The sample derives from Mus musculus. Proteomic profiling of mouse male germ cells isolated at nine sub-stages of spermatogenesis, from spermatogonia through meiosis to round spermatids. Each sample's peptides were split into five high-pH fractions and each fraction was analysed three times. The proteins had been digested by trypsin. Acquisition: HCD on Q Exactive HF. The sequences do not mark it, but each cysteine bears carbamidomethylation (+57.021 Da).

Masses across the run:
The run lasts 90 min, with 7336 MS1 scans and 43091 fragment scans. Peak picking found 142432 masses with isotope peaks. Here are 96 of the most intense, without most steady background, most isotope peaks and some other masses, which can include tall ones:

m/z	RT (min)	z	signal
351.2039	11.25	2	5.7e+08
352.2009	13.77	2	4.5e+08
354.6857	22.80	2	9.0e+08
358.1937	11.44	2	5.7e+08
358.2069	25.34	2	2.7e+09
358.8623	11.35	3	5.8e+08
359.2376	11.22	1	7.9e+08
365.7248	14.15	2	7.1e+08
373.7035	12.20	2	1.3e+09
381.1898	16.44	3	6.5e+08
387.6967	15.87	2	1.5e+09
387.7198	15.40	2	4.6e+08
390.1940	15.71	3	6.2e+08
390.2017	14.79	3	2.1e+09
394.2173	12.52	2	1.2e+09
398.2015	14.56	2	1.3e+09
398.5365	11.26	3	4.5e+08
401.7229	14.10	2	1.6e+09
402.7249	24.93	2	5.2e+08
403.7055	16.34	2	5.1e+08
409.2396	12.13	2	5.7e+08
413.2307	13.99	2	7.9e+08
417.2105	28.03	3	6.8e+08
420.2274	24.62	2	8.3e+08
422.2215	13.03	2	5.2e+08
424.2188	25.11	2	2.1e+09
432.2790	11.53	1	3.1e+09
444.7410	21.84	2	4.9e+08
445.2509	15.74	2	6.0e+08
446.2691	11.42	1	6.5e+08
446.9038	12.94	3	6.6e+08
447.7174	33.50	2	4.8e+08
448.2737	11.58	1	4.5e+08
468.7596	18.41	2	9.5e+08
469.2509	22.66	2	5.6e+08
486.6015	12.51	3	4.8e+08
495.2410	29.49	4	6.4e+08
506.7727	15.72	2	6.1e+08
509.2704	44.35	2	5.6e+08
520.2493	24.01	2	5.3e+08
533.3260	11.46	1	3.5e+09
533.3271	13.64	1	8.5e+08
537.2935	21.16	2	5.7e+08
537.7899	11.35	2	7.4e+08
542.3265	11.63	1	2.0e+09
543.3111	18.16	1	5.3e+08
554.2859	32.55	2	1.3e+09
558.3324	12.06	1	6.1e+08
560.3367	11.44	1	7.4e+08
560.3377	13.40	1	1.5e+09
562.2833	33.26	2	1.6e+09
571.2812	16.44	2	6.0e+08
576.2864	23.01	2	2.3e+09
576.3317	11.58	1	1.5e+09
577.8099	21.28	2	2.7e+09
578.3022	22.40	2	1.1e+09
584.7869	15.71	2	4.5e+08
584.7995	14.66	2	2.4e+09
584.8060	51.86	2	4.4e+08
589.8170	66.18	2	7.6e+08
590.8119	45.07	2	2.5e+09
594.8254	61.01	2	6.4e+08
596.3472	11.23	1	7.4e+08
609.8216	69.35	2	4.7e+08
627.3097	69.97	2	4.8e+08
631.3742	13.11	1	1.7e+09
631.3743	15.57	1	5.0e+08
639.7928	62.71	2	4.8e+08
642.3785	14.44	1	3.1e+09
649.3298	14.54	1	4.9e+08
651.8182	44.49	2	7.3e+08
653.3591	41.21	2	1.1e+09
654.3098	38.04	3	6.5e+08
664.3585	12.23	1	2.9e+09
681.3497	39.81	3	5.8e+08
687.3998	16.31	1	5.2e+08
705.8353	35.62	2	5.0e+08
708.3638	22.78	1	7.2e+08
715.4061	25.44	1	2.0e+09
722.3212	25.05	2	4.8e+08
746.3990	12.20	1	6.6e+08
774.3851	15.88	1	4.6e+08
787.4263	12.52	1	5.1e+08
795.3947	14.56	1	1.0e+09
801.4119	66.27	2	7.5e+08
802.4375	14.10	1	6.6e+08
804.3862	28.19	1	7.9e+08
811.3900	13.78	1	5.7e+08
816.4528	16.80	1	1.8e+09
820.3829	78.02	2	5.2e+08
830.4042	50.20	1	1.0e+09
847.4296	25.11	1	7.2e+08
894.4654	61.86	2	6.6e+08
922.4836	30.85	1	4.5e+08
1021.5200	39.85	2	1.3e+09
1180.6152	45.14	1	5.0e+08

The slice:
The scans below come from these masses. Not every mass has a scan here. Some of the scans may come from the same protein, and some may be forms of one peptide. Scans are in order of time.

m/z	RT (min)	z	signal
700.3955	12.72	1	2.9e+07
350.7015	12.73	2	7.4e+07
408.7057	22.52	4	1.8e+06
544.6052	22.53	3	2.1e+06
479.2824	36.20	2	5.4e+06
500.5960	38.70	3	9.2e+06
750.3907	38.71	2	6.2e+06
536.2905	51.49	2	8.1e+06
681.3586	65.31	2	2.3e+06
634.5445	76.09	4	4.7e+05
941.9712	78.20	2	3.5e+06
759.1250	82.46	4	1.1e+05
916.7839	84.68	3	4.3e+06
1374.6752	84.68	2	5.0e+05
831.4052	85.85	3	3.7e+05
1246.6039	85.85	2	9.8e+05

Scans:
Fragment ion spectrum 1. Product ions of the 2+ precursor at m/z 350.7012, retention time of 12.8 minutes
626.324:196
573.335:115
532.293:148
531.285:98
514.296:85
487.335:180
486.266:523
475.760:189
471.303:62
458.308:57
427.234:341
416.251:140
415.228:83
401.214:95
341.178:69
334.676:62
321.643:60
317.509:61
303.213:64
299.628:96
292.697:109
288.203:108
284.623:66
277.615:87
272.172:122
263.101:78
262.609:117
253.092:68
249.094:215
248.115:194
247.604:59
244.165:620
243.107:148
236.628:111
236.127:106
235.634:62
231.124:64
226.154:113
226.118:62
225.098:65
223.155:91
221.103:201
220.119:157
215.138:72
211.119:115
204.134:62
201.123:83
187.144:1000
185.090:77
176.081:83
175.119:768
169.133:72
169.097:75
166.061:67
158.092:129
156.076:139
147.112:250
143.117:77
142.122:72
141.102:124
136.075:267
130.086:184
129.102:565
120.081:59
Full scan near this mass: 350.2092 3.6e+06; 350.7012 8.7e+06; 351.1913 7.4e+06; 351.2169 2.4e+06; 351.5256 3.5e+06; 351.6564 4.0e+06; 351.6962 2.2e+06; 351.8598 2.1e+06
Assigned peaks: 147.11 is y1+ +K | 244.17 is y2+ +P | 415.23 is y4+ +GN | 486.27 is y5+ +A | 215.14 is b2+ +TL | 129.10 is y1-H2O+ | 130.09 is y1-NH3+ | 226.15 is y2-H2O+ | 341.18 is y3-NH3+ | 187.14 is a2+ | 243.11 is internal-AGN
Possible peptides:
1. TLAGNPK (0.95)

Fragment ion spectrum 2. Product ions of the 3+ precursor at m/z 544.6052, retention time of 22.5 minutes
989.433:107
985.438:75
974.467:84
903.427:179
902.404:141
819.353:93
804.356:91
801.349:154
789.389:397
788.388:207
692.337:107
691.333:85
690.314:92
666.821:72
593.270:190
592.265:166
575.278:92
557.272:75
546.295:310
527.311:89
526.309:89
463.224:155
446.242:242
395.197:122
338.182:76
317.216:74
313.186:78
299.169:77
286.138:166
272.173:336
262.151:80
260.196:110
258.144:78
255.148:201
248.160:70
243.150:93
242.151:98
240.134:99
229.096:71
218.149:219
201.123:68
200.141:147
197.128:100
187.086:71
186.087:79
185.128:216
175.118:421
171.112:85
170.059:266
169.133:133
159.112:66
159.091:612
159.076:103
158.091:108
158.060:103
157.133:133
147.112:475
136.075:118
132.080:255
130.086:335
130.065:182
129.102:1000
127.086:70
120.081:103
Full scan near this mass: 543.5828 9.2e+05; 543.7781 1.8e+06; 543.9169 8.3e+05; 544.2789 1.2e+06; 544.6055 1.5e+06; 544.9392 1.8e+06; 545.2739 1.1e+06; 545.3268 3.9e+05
Assigned peaks: 147.11 is y1+ +K | 218.15 is y2+ +A | 446.24 is y4+ +PM | 575.28 is y5+ +E | 690.31 is y6+ +D | 819.35 is y7+ +E | 666.82 is y11++ | 129.10 is y1-H2O+ | 130.09 is y1-NH3+ | 201.12 is y2-NH3+ | 557.27 is y5-H2O+ | 801.35 is y7-H2O+ | 272.17 is a2+ | 159.09 is imm(W)
Possible peptides:
1. WLKQEKEDEPMAK (0.99)

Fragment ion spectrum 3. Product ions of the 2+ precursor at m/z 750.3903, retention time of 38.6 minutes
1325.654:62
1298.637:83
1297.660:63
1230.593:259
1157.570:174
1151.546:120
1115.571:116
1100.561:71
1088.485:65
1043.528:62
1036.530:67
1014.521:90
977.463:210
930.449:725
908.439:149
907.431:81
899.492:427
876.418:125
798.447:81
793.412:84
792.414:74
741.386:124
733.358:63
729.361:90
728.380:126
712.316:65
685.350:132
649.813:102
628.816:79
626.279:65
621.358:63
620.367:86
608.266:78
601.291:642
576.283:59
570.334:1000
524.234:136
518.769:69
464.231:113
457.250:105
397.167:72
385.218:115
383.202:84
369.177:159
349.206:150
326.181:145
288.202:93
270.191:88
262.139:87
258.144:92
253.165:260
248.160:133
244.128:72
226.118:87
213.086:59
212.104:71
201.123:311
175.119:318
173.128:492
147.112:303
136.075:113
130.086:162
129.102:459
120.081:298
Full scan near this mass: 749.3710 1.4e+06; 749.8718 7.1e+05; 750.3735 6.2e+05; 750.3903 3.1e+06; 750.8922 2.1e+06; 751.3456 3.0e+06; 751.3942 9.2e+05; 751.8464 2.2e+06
Assigned peaks: 175.12 is y1+ +R | 457.25 is y5+ | 570.33 is y6+ +L | 685.35 is y7+ +D | 798.45 is y8+ +L | 899.49 is y9+ +T | 1014.52 is y10+ +D | 1115.57 is y11+ +T | 1230.59 is y12+ +D | 270.19 is b2+ +LR | 385.22 is b3+ +D | 601.29 is b5+ +TD | 930.45 is b8+ +TLD | 1043.53 is b9+ +L | 1100.56 is b10+ +G | 1157.57 is b11+ +G | 1325.65 is b13+ +PA | 326.18 is y3-NH3+ | 383.20 is y4-NH3+ | 253.17 is b2-NH3+ | 741.39 is parent-H2O++ | 212.10 is internal-GGP | 226.12 is internal-GPA
Possible peptides:
1. LRDTDTLDLGGPAR (0.99)

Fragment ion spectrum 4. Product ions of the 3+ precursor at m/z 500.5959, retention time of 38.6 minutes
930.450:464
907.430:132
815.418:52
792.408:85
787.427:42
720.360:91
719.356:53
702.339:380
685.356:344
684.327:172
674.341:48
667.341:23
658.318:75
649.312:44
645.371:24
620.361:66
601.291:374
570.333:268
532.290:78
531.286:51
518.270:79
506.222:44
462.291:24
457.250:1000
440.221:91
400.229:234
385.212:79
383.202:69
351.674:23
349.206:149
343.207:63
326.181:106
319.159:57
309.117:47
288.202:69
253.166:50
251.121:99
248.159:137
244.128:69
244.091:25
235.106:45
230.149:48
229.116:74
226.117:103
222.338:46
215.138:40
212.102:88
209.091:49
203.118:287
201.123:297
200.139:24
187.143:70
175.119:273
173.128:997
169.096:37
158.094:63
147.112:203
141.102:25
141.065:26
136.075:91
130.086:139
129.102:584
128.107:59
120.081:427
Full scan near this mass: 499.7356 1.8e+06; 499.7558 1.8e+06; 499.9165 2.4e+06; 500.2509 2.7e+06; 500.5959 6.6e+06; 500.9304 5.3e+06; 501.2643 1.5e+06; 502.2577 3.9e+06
Same neutral mass as scan 3, in a different charge state and at about the same time. The peaks in common include that scan's b5+, b8+, y1+, y5+, y6+ and y7+.
Assigned peaks: 175.12 is y1+ +R | 343.21 is y3+ +PA | 400.23 is y4+ +G | 457.25 is y5+ +G | 570.33 is y6+ +L | 685.36 is y7+ +D | 601.29 is b5+ | 702.34 is b6+ +T | 351.67 is b6++ | 815.42 is b7+ +L | 930.45 is b8+ +D | 158.09 is y1-NH3+ | 326.18 is y3-NH3+ | 383.20 is y4-NH3+ | 440.22 is y5-NH3+ | 253.17 is b2-NH3+ | 684.33 is b6-H2O+ | 674.34 is a6+ | 787.43 is a7+ | 141.10 is internal-PA-CO | 169.10 is internal-PA | 187.14 is internal-TL-CO | 201.12 is internal-LD-CO | 212.10 is internal-GGP | 215.14 is internal-TL | 226.12 is internal-GPA | 229.12 is internal-LD
Possible peptides:
1. LRDTDTLDLGGPAR (0.99)

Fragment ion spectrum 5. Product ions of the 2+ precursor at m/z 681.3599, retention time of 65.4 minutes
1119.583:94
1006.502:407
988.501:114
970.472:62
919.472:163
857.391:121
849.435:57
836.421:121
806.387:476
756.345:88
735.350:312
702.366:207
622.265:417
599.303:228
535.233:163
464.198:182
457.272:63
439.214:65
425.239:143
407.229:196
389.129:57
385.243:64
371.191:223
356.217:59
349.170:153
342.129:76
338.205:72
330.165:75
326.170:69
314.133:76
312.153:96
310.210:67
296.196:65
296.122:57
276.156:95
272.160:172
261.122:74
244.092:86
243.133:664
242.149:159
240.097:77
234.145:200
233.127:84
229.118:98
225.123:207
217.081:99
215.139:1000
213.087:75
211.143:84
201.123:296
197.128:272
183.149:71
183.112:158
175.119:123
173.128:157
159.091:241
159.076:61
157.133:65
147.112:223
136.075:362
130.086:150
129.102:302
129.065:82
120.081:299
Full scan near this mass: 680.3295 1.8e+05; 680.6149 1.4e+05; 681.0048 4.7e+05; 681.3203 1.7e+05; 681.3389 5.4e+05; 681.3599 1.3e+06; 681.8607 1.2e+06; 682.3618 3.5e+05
Assigned peaks: 147.11 is y1+ +K | 234.15 is y2+ +S | 349.17 is y3+ +D | 464.20 is y4+ +D | 535.23 is y5+ +A | 622.27 is y6+ +S | 735.35 is y7+ +L | 806.39 is y8+ +A | 919.47 is y9+ +L | 1006.50 is y10+ +S | 1119.58 is y11+ +I | 243.13 is b2+ +EL | 356.22 is b3+ +I | 129.10 is y1-H2O+ | 130.09 is y1-NH3+ | 988.50 is y10-H2O+ | 225.12 is b2-H2O+ | 338.21 is b3-H2O+ | 425.24 is b4-H2O+ | 215.14 is a2+ | 159.08 is internal-SA | 173.13 is internal-IS-CO | 183.11 is internal-IS-H2O | 201.12 is internal-IS | 272.16 is internal-SLA | 385.24 is internal-ISLA | 389.13 is internal-SADD
Possible peptides:
1. ELISLALSADDSK (0.99)

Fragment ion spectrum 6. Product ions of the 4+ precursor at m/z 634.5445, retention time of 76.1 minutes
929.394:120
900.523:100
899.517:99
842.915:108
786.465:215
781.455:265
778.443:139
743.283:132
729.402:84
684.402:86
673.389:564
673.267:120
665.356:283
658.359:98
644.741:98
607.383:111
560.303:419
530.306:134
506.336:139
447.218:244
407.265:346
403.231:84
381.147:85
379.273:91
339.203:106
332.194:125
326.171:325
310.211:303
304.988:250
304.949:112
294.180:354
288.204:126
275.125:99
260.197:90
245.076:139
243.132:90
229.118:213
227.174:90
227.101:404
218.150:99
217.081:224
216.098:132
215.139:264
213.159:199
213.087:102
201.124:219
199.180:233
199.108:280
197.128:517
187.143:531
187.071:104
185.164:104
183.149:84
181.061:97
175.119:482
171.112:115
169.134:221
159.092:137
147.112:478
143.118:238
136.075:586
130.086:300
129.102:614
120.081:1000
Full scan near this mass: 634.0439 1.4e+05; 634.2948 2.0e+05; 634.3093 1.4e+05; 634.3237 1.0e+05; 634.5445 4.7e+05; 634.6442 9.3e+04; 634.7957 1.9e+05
Assigned peaks: 147.11 is y1+ +K | 218.15 is y2+ +A | 332.19 is y3+ +N | 447.22 is y4+ +D | 560.30 is y5+ +L | 673.39 is y6+ +L | 786.47 is y7+ +I | 275.13 is b2+ +HH | 929.39 is b7+ | 644.74 is b10++ +DDE | 673.27 is b11++ +G | 129.10 is y1-H2O+ | 130.09 is y1-NH3+ | 201.12 is y2-NH3+ | 743.28 is b13-H2O++ | 216.10 is internal-GAS | 120.08 is imm(F) | 136.08 is imm(Y)
Possible peptides:
1. HHYESFQDDEGASMLILLDNAK picked at isotope +2 (0.99)

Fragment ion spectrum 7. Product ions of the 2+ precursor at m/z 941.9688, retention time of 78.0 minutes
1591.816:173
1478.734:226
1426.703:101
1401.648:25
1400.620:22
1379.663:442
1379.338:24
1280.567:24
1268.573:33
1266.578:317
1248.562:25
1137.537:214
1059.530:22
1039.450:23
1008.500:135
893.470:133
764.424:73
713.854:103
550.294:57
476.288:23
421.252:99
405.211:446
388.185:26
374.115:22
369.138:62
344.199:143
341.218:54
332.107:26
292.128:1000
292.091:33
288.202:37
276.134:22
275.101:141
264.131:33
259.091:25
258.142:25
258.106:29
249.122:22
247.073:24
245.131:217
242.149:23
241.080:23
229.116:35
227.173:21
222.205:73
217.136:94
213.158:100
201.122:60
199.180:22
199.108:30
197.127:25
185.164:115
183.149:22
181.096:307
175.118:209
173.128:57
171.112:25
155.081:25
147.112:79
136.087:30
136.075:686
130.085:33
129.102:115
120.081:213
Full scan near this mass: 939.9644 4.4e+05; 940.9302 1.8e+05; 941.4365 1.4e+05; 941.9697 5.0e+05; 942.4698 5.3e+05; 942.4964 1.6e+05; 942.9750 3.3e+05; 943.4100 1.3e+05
Assigned peaks: 175.12 is y1+ +R | 421.25 is y3+ +FV | 550.29 is y4+ +E | 764.42 is y6+ +TI | 893.47 is y7+ +E | 1008.50 is y8+ +D | 1137.54 is y9+ +E | 1266.58 is y10+ +E | 1379.66 is y11+ +L | 1478.73 is y12+ +V | 1591.82 is y13+ +L | 292.13 is b2+ +YQ | 405.21 is b3+ +L | 1248.56 is y10-H2O+ | 275.10 is b2-NH3+ | 388.19 is b3-NH3+ | 264.13 is a2+ | 185.16 is internal-LV-CO | 213.16 is internal-LV | 241.08 is internal-EE-H2O | 242.15 is internal-QL | 259.09 is internal-EE | 341.22 is internal-QLV | 374.12 is internal-EED | 120.08 is imm(F) | 136.08 is imm(Y)
Possible peptides:
1. YQLVLEEDETIEFVR (0.99)

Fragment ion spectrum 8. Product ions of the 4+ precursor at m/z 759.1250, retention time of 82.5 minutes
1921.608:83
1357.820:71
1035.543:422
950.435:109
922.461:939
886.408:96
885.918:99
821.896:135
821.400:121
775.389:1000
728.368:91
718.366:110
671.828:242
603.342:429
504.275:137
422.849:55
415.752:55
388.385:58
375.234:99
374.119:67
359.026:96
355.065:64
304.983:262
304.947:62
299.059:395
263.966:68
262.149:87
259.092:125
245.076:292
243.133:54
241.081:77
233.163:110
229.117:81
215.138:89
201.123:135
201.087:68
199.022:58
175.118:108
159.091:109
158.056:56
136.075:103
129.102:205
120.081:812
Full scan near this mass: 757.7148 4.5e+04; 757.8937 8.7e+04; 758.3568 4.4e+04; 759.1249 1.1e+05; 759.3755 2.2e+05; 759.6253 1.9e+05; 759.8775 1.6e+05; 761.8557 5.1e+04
Assigned peaks: 175.12 is y1+ +R | 262.15 is y2+ +S | 375.23 is y3+ +L | 504.28 is y4+ +E | 603.34 is y5+ +V | 718.37 is y6+ +D | 775.39 is y7+ +G | 922.46 is y8+ +F | 1035.54 is y9+ +L | 671.83 is b11++ | 728.37 is b12++ +L | 821.40 is b14++ +AD | 885.92 is b15++ +E | 950.44 is b16++ +E | 201.09 is internal-EA | 201.12 is internal-LS | 215.14 is internal-LE-CO | 229.12 is internal-DL | 241.08 is internal-EE-H2O | 243.13 is internal-LE | 245.08 is internal-ED | 259.09 is internal-EE | 374.12 is internal-DEE | 120.08 is imm(F) | 821.90 is b14++ 13C
Possible peptides:
1. EREKLEDLEAELADEEVLFGDVELSR (0.98)

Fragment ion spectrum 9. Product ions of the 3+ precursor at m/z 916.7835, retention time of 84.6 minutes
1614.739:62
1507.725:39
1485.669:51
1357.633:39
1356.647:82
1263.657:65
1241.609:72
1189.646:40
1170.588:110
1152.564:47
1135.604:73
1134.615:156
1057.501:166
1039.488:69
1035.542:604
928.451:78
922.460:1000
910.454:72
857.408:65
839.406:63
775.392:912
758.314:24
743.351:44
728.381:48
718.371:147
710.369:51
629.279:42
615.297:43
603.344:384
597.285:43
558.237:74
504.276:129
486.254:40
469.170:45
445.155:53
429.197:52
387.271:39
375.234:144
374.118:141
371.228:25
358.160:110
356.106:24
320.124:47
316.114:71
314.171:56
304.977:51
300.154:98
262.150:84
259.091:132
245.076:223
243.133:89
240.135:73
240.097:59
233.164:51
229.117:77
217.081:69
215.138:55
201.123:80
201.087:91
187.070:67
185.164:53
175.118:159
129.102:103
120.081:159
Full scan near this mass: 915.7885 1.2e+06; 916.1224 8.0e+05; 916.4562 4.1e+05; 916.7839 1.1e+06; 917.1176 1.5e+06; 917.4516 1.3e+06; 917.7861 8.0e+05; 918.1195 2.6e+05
Against scan 8, this peptide measures about 285.14 Da lighter. Shared peaks include scan 8's y2+, y3+, y4+, y5+, y6+, y7+, y8+ and y9+. Shifted by that mass, divided by the ion's charge: scan 8's b15++ to 743.35 (b13++ here).
Assigned peaks: 175.12 is y1+ +R | 262.15 is y2+ +S | 375.23 is y3+ +L | 504.28 is y4+ +E | 603.34 is y5+ +V | 718.37 is y6+ +D | 775.39 is y7+ +G | 922.46 is y8+ +F | 1035.54 is y9+ +L | 1134.62 is y10+ +V | 1263.66 is y11+ +E | 1507.73 is y13+ +DE | 371.23 is b3+ +EKL | 615.30 is b5+ +ED | 728.38 is b6+ +L | 928.45 is b8+ +EA | 1057.50 is b9+ +E | 1170.59 is b10+ +L | 1356.65 is b12+ +AD | 743.35 is b13++ +E | 1614.74 is b14+ +E | 857.41 is b15++ +V | 240.14 is b2-H2O+ | 597.29 is b5-H2O+ | 710.37 is b6-H2O+ | 839.41 is b7-H2O+ | 910.45 is b8-H2O+ | 1039.49 is b9-H2O+ | 187.07 is internal-AD | 201.09 is internal-EA | 201.12 is internal-LS | 215.14 is internal-LE-CO | 217.08 is internal-ED-CO | 229.12 is internal-DL | 243.13 is internal-LE | 245.08 is internal-ED | 259.09 is internal-EE | 300.15 is internal-LAD | 314.17 is internal-LEA | 316.11 is internal-ADE | 320.12 is internal-FGD | 356.11 is internal-DEE-H2O | 358.16 is internal-LED | 374.12 is internal-DEE | 429.20 is internal-DLEA | 445.16 is internal-ADEE | 486.25 is internal-KLED | 120.08 is imm(F)
Possible peptides:
1. EKLEDLEAELADEEVLFGDVELSR (0.99)

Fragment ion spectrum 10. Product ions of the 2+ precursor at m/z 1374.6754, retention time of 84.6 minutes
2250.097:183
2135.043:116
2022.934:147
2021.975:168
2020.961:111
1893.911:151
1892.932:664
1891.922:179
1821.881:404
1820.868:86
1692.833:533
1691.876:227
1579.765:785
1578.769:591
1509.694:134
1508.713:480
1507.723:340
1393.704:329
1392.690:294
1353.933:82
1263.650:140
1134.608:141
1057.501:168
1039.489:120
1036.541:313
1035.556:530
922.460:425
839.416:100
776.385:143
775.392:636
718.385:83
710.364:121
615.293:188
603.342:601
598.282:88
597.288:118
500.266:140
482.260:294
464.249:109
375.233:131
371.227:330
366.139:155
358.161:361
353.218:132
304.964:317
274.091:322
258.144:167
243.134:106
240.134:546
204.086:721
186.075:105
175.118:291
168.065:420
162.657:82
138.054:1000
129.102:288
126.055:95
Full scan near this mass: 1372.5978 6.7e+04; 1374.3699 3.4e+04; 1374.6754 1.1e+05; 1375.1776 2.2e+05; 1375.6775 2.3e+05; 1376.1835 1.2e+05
Same neutral mass as scan 9, at another charge and at about the same time. The peaks in common include that scan's y3+, y5+, y7+, y8+, y9+, y10+, y11+ and y13+.
Assigned peaks: 175.12 is y1+ +R | 375.23 is y3+ +LS | 603.34 is y5+ +VE | 775.39 is y7+ +GD | 922.46 is y8+ +F | 1035.56 is y9+ +L | 1134.61 is y10+ +V | 1263.65 is y11+ +E | 1392.69 is y12+ +E | 1507.72 is y13+ +D | 1578.77 is y14+ +A | 1820.87 is y16+ +EL | 1891.92 is y17+ +A | 2020.96 is y18+ +E | 258.14 is b2+ +EK | 371.23 is b3+ +L | 500.27 is b4+ +E | 615.29 is b5+ +D | 1057.50 is b9+ | 240.13 is b2-H2O+ | 353.22 is b3-H2O+ | 482.26 is b4-H2O+ | 597.29 is b5-H2O+ | 710.36 is b6-H2O+ | 839.42 is b7-H2O+ | 1039.49 is b9-H2O+ | 243.13 is internal-LE | 358.16 is internal-LED | 1393.70 is y12+ 13C | 1579.77 is y14+ 13C | 2021.98 is y18+ 13C
Possible peptides:
1. EKLEDLEAELADEEVLFGDVELSR (0.99)

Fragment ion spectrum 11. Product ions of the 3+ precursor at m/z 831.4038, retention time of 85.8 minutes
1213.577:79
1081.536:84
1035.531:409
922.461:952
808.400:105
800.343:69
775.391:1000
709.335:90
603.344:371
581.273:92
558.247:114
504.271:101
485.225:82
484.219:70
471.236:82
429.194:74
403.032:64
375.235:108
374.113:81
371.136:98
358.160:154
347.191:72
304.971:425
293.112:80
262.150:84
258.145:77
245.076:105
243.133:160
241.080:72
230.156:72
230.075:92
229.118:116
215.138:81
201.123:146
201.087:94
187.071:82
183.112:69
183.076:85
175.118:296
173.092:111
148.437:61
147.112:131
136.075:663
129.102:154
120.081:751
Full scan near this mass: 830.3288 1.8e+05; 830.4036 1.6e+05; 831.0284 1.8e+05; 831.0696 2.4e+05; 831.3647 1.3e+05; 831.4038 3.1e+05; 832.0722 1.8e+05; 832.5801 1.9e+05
Assigned peaks: 175.12 is y1+ +R | 262.15 is y2+ +S | 375.24 is y3+ +L | 504.27 is y4+ +E | 603.34 is y5+ +V | 775.39 is y7+ +GD | 922.46 is y8+ +F | 243.13 is b2+ +LE | 358.16 is b3+ +D | 215.14 is a2+ | 173.09 is internal-EA-CO | 183.08 is internal-EA-H2O | 183.11 is internal-LS-H2O | 187.07 is internal-AD | 201.09 is internal-EA | 201.12 is internal-LS | 229.12 is internal-DL | 245.08 is internal-ED | 429.19 is internal-DLEA | 120.08 is imm(F)
Possible peptides:
1. LEDLEAELADEEVLFGDVELSR picked at isotope +1 (0.99)

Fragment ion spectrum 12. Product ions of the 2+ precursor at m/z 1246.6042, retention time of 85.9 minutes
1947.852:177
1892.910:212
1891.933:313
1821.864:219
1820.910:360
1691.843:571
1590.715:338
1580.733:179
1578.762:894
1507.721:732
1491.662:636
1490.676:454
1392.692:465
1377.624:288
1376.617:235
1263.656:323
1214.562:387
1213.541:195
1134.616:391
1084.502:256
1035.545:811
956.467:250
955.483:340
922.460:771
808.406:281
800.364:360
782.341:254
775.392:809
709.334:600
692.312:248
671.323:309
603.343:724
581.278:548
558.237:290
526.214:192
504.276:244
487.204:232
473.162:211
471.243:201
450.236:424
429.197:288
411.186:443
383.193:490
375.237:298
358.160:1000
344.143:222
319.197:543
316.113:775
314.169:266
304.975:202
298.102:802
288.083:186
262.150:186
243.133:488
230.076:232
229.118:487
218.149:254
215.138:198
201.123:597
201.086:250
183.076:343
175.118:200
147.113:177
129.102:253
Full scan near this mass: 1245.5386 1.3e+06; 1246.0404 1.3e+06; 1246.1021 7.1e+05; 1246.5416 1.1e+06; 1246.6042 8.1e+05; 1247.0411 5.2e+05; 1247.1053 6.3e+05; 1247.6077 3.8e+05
Assigned peaks: 175.12 is y1+ +R | 262.15 is y2+ +S | 375.24 is y3+ +L | 504.28 is y4+ +E | 603.34 is y5+ +V | 775.39 is y7+ +GD | 922.46 is y8+ +F | 1035.55 is y9+ +L | 1134.62 is y10+ +V | 1263.66 is y11+ +E | 1392.69 is y12+ +E | 1507.72 is y13+ +D | 1578.76 is y14+ +A | 1691.84 is y15+ +L | 1891.93 is y17+ +AE | 243.13 is b2+ +LE | 358.16 is b3+ +D | 471.24 is b4+ +L | 671.32 is b6+ +EA | 800.36 is b7+ +E | 215.14 is a2+ | 183.08 is internal-EA-H2O | 201.09 is internal-EA | 201.12 is internal-LS | 229.12 is internal-DL | 298.10 is internal-ADE-H2O | 314.17 is internal-LEA | 316.11 is internal-ADE | 344.14 is internal-DVE | 429.20 is internal-DLEA | 487.20 is internal-EDLE
Possible peptides:
1. LEDLEAELADEEVLFGDVELSR picked at isotope +1 (0.99)

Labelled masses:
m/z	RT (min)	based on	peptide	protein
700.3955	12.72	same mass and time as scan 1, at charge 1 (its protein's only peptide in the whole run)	TLAGNPK	Sh3bgrl3 (rests on one peptide)
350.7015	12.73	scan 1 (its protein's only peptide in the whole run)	TLAGNPK	Sh3bgrl3 (rests on one peptide)
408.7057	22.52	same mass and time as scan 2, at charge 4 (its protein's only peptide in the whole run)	WLKQEKEDEPMAK	Hmces (rests on one peptide)
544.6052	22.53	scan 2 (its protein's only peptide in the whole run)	WLKQEKEDEPMAK	Hmces (rests on one peptide)
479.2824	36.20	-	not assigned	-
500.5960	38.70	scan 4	LRDTDTLDLGGPAR	Dhx16
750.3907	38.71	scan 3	LRDTDTLDLGGPAR	Dhx16
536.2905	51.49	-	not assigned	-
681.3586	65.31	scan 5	ELISLALSADDSK	Thada
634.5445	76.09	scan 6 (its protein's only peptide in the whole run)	HHYESFQDDEGASMLILLDNAK picked at isotope +2	Fam20b (rests on one peptide)
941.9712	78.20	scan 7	YQLVLEEDETIEFVR	Dhx16
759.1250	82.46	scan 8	EREKLEDLEAELADEEVLFGDVELSR	Dhx16
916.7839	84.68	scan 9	EKLEDLEAELADEEVLFGDVELSR	Dhx16
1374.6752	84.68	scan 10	EKLEDLEAELADEEVLFGDVELSR	Dhx16
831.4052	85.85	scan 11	LEDLEAELADEEVLFGDVELSR picked at isotope +1	Dhx16
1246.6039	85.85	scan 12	LEDLEAELADEEVLFGDVELSR picked at isotope +1	Dhx16

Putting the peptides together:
- Scans 3, 4, 7, 8, 9, 10, 11 and 12: 5 peptides of Pre-mRNA-splicing factor ATP-dependent RNA helicase DHX16 (Dhx16, Q921Y1). These scans cover residues 47-60, 242-267 and 356-370 of its 1044 residues.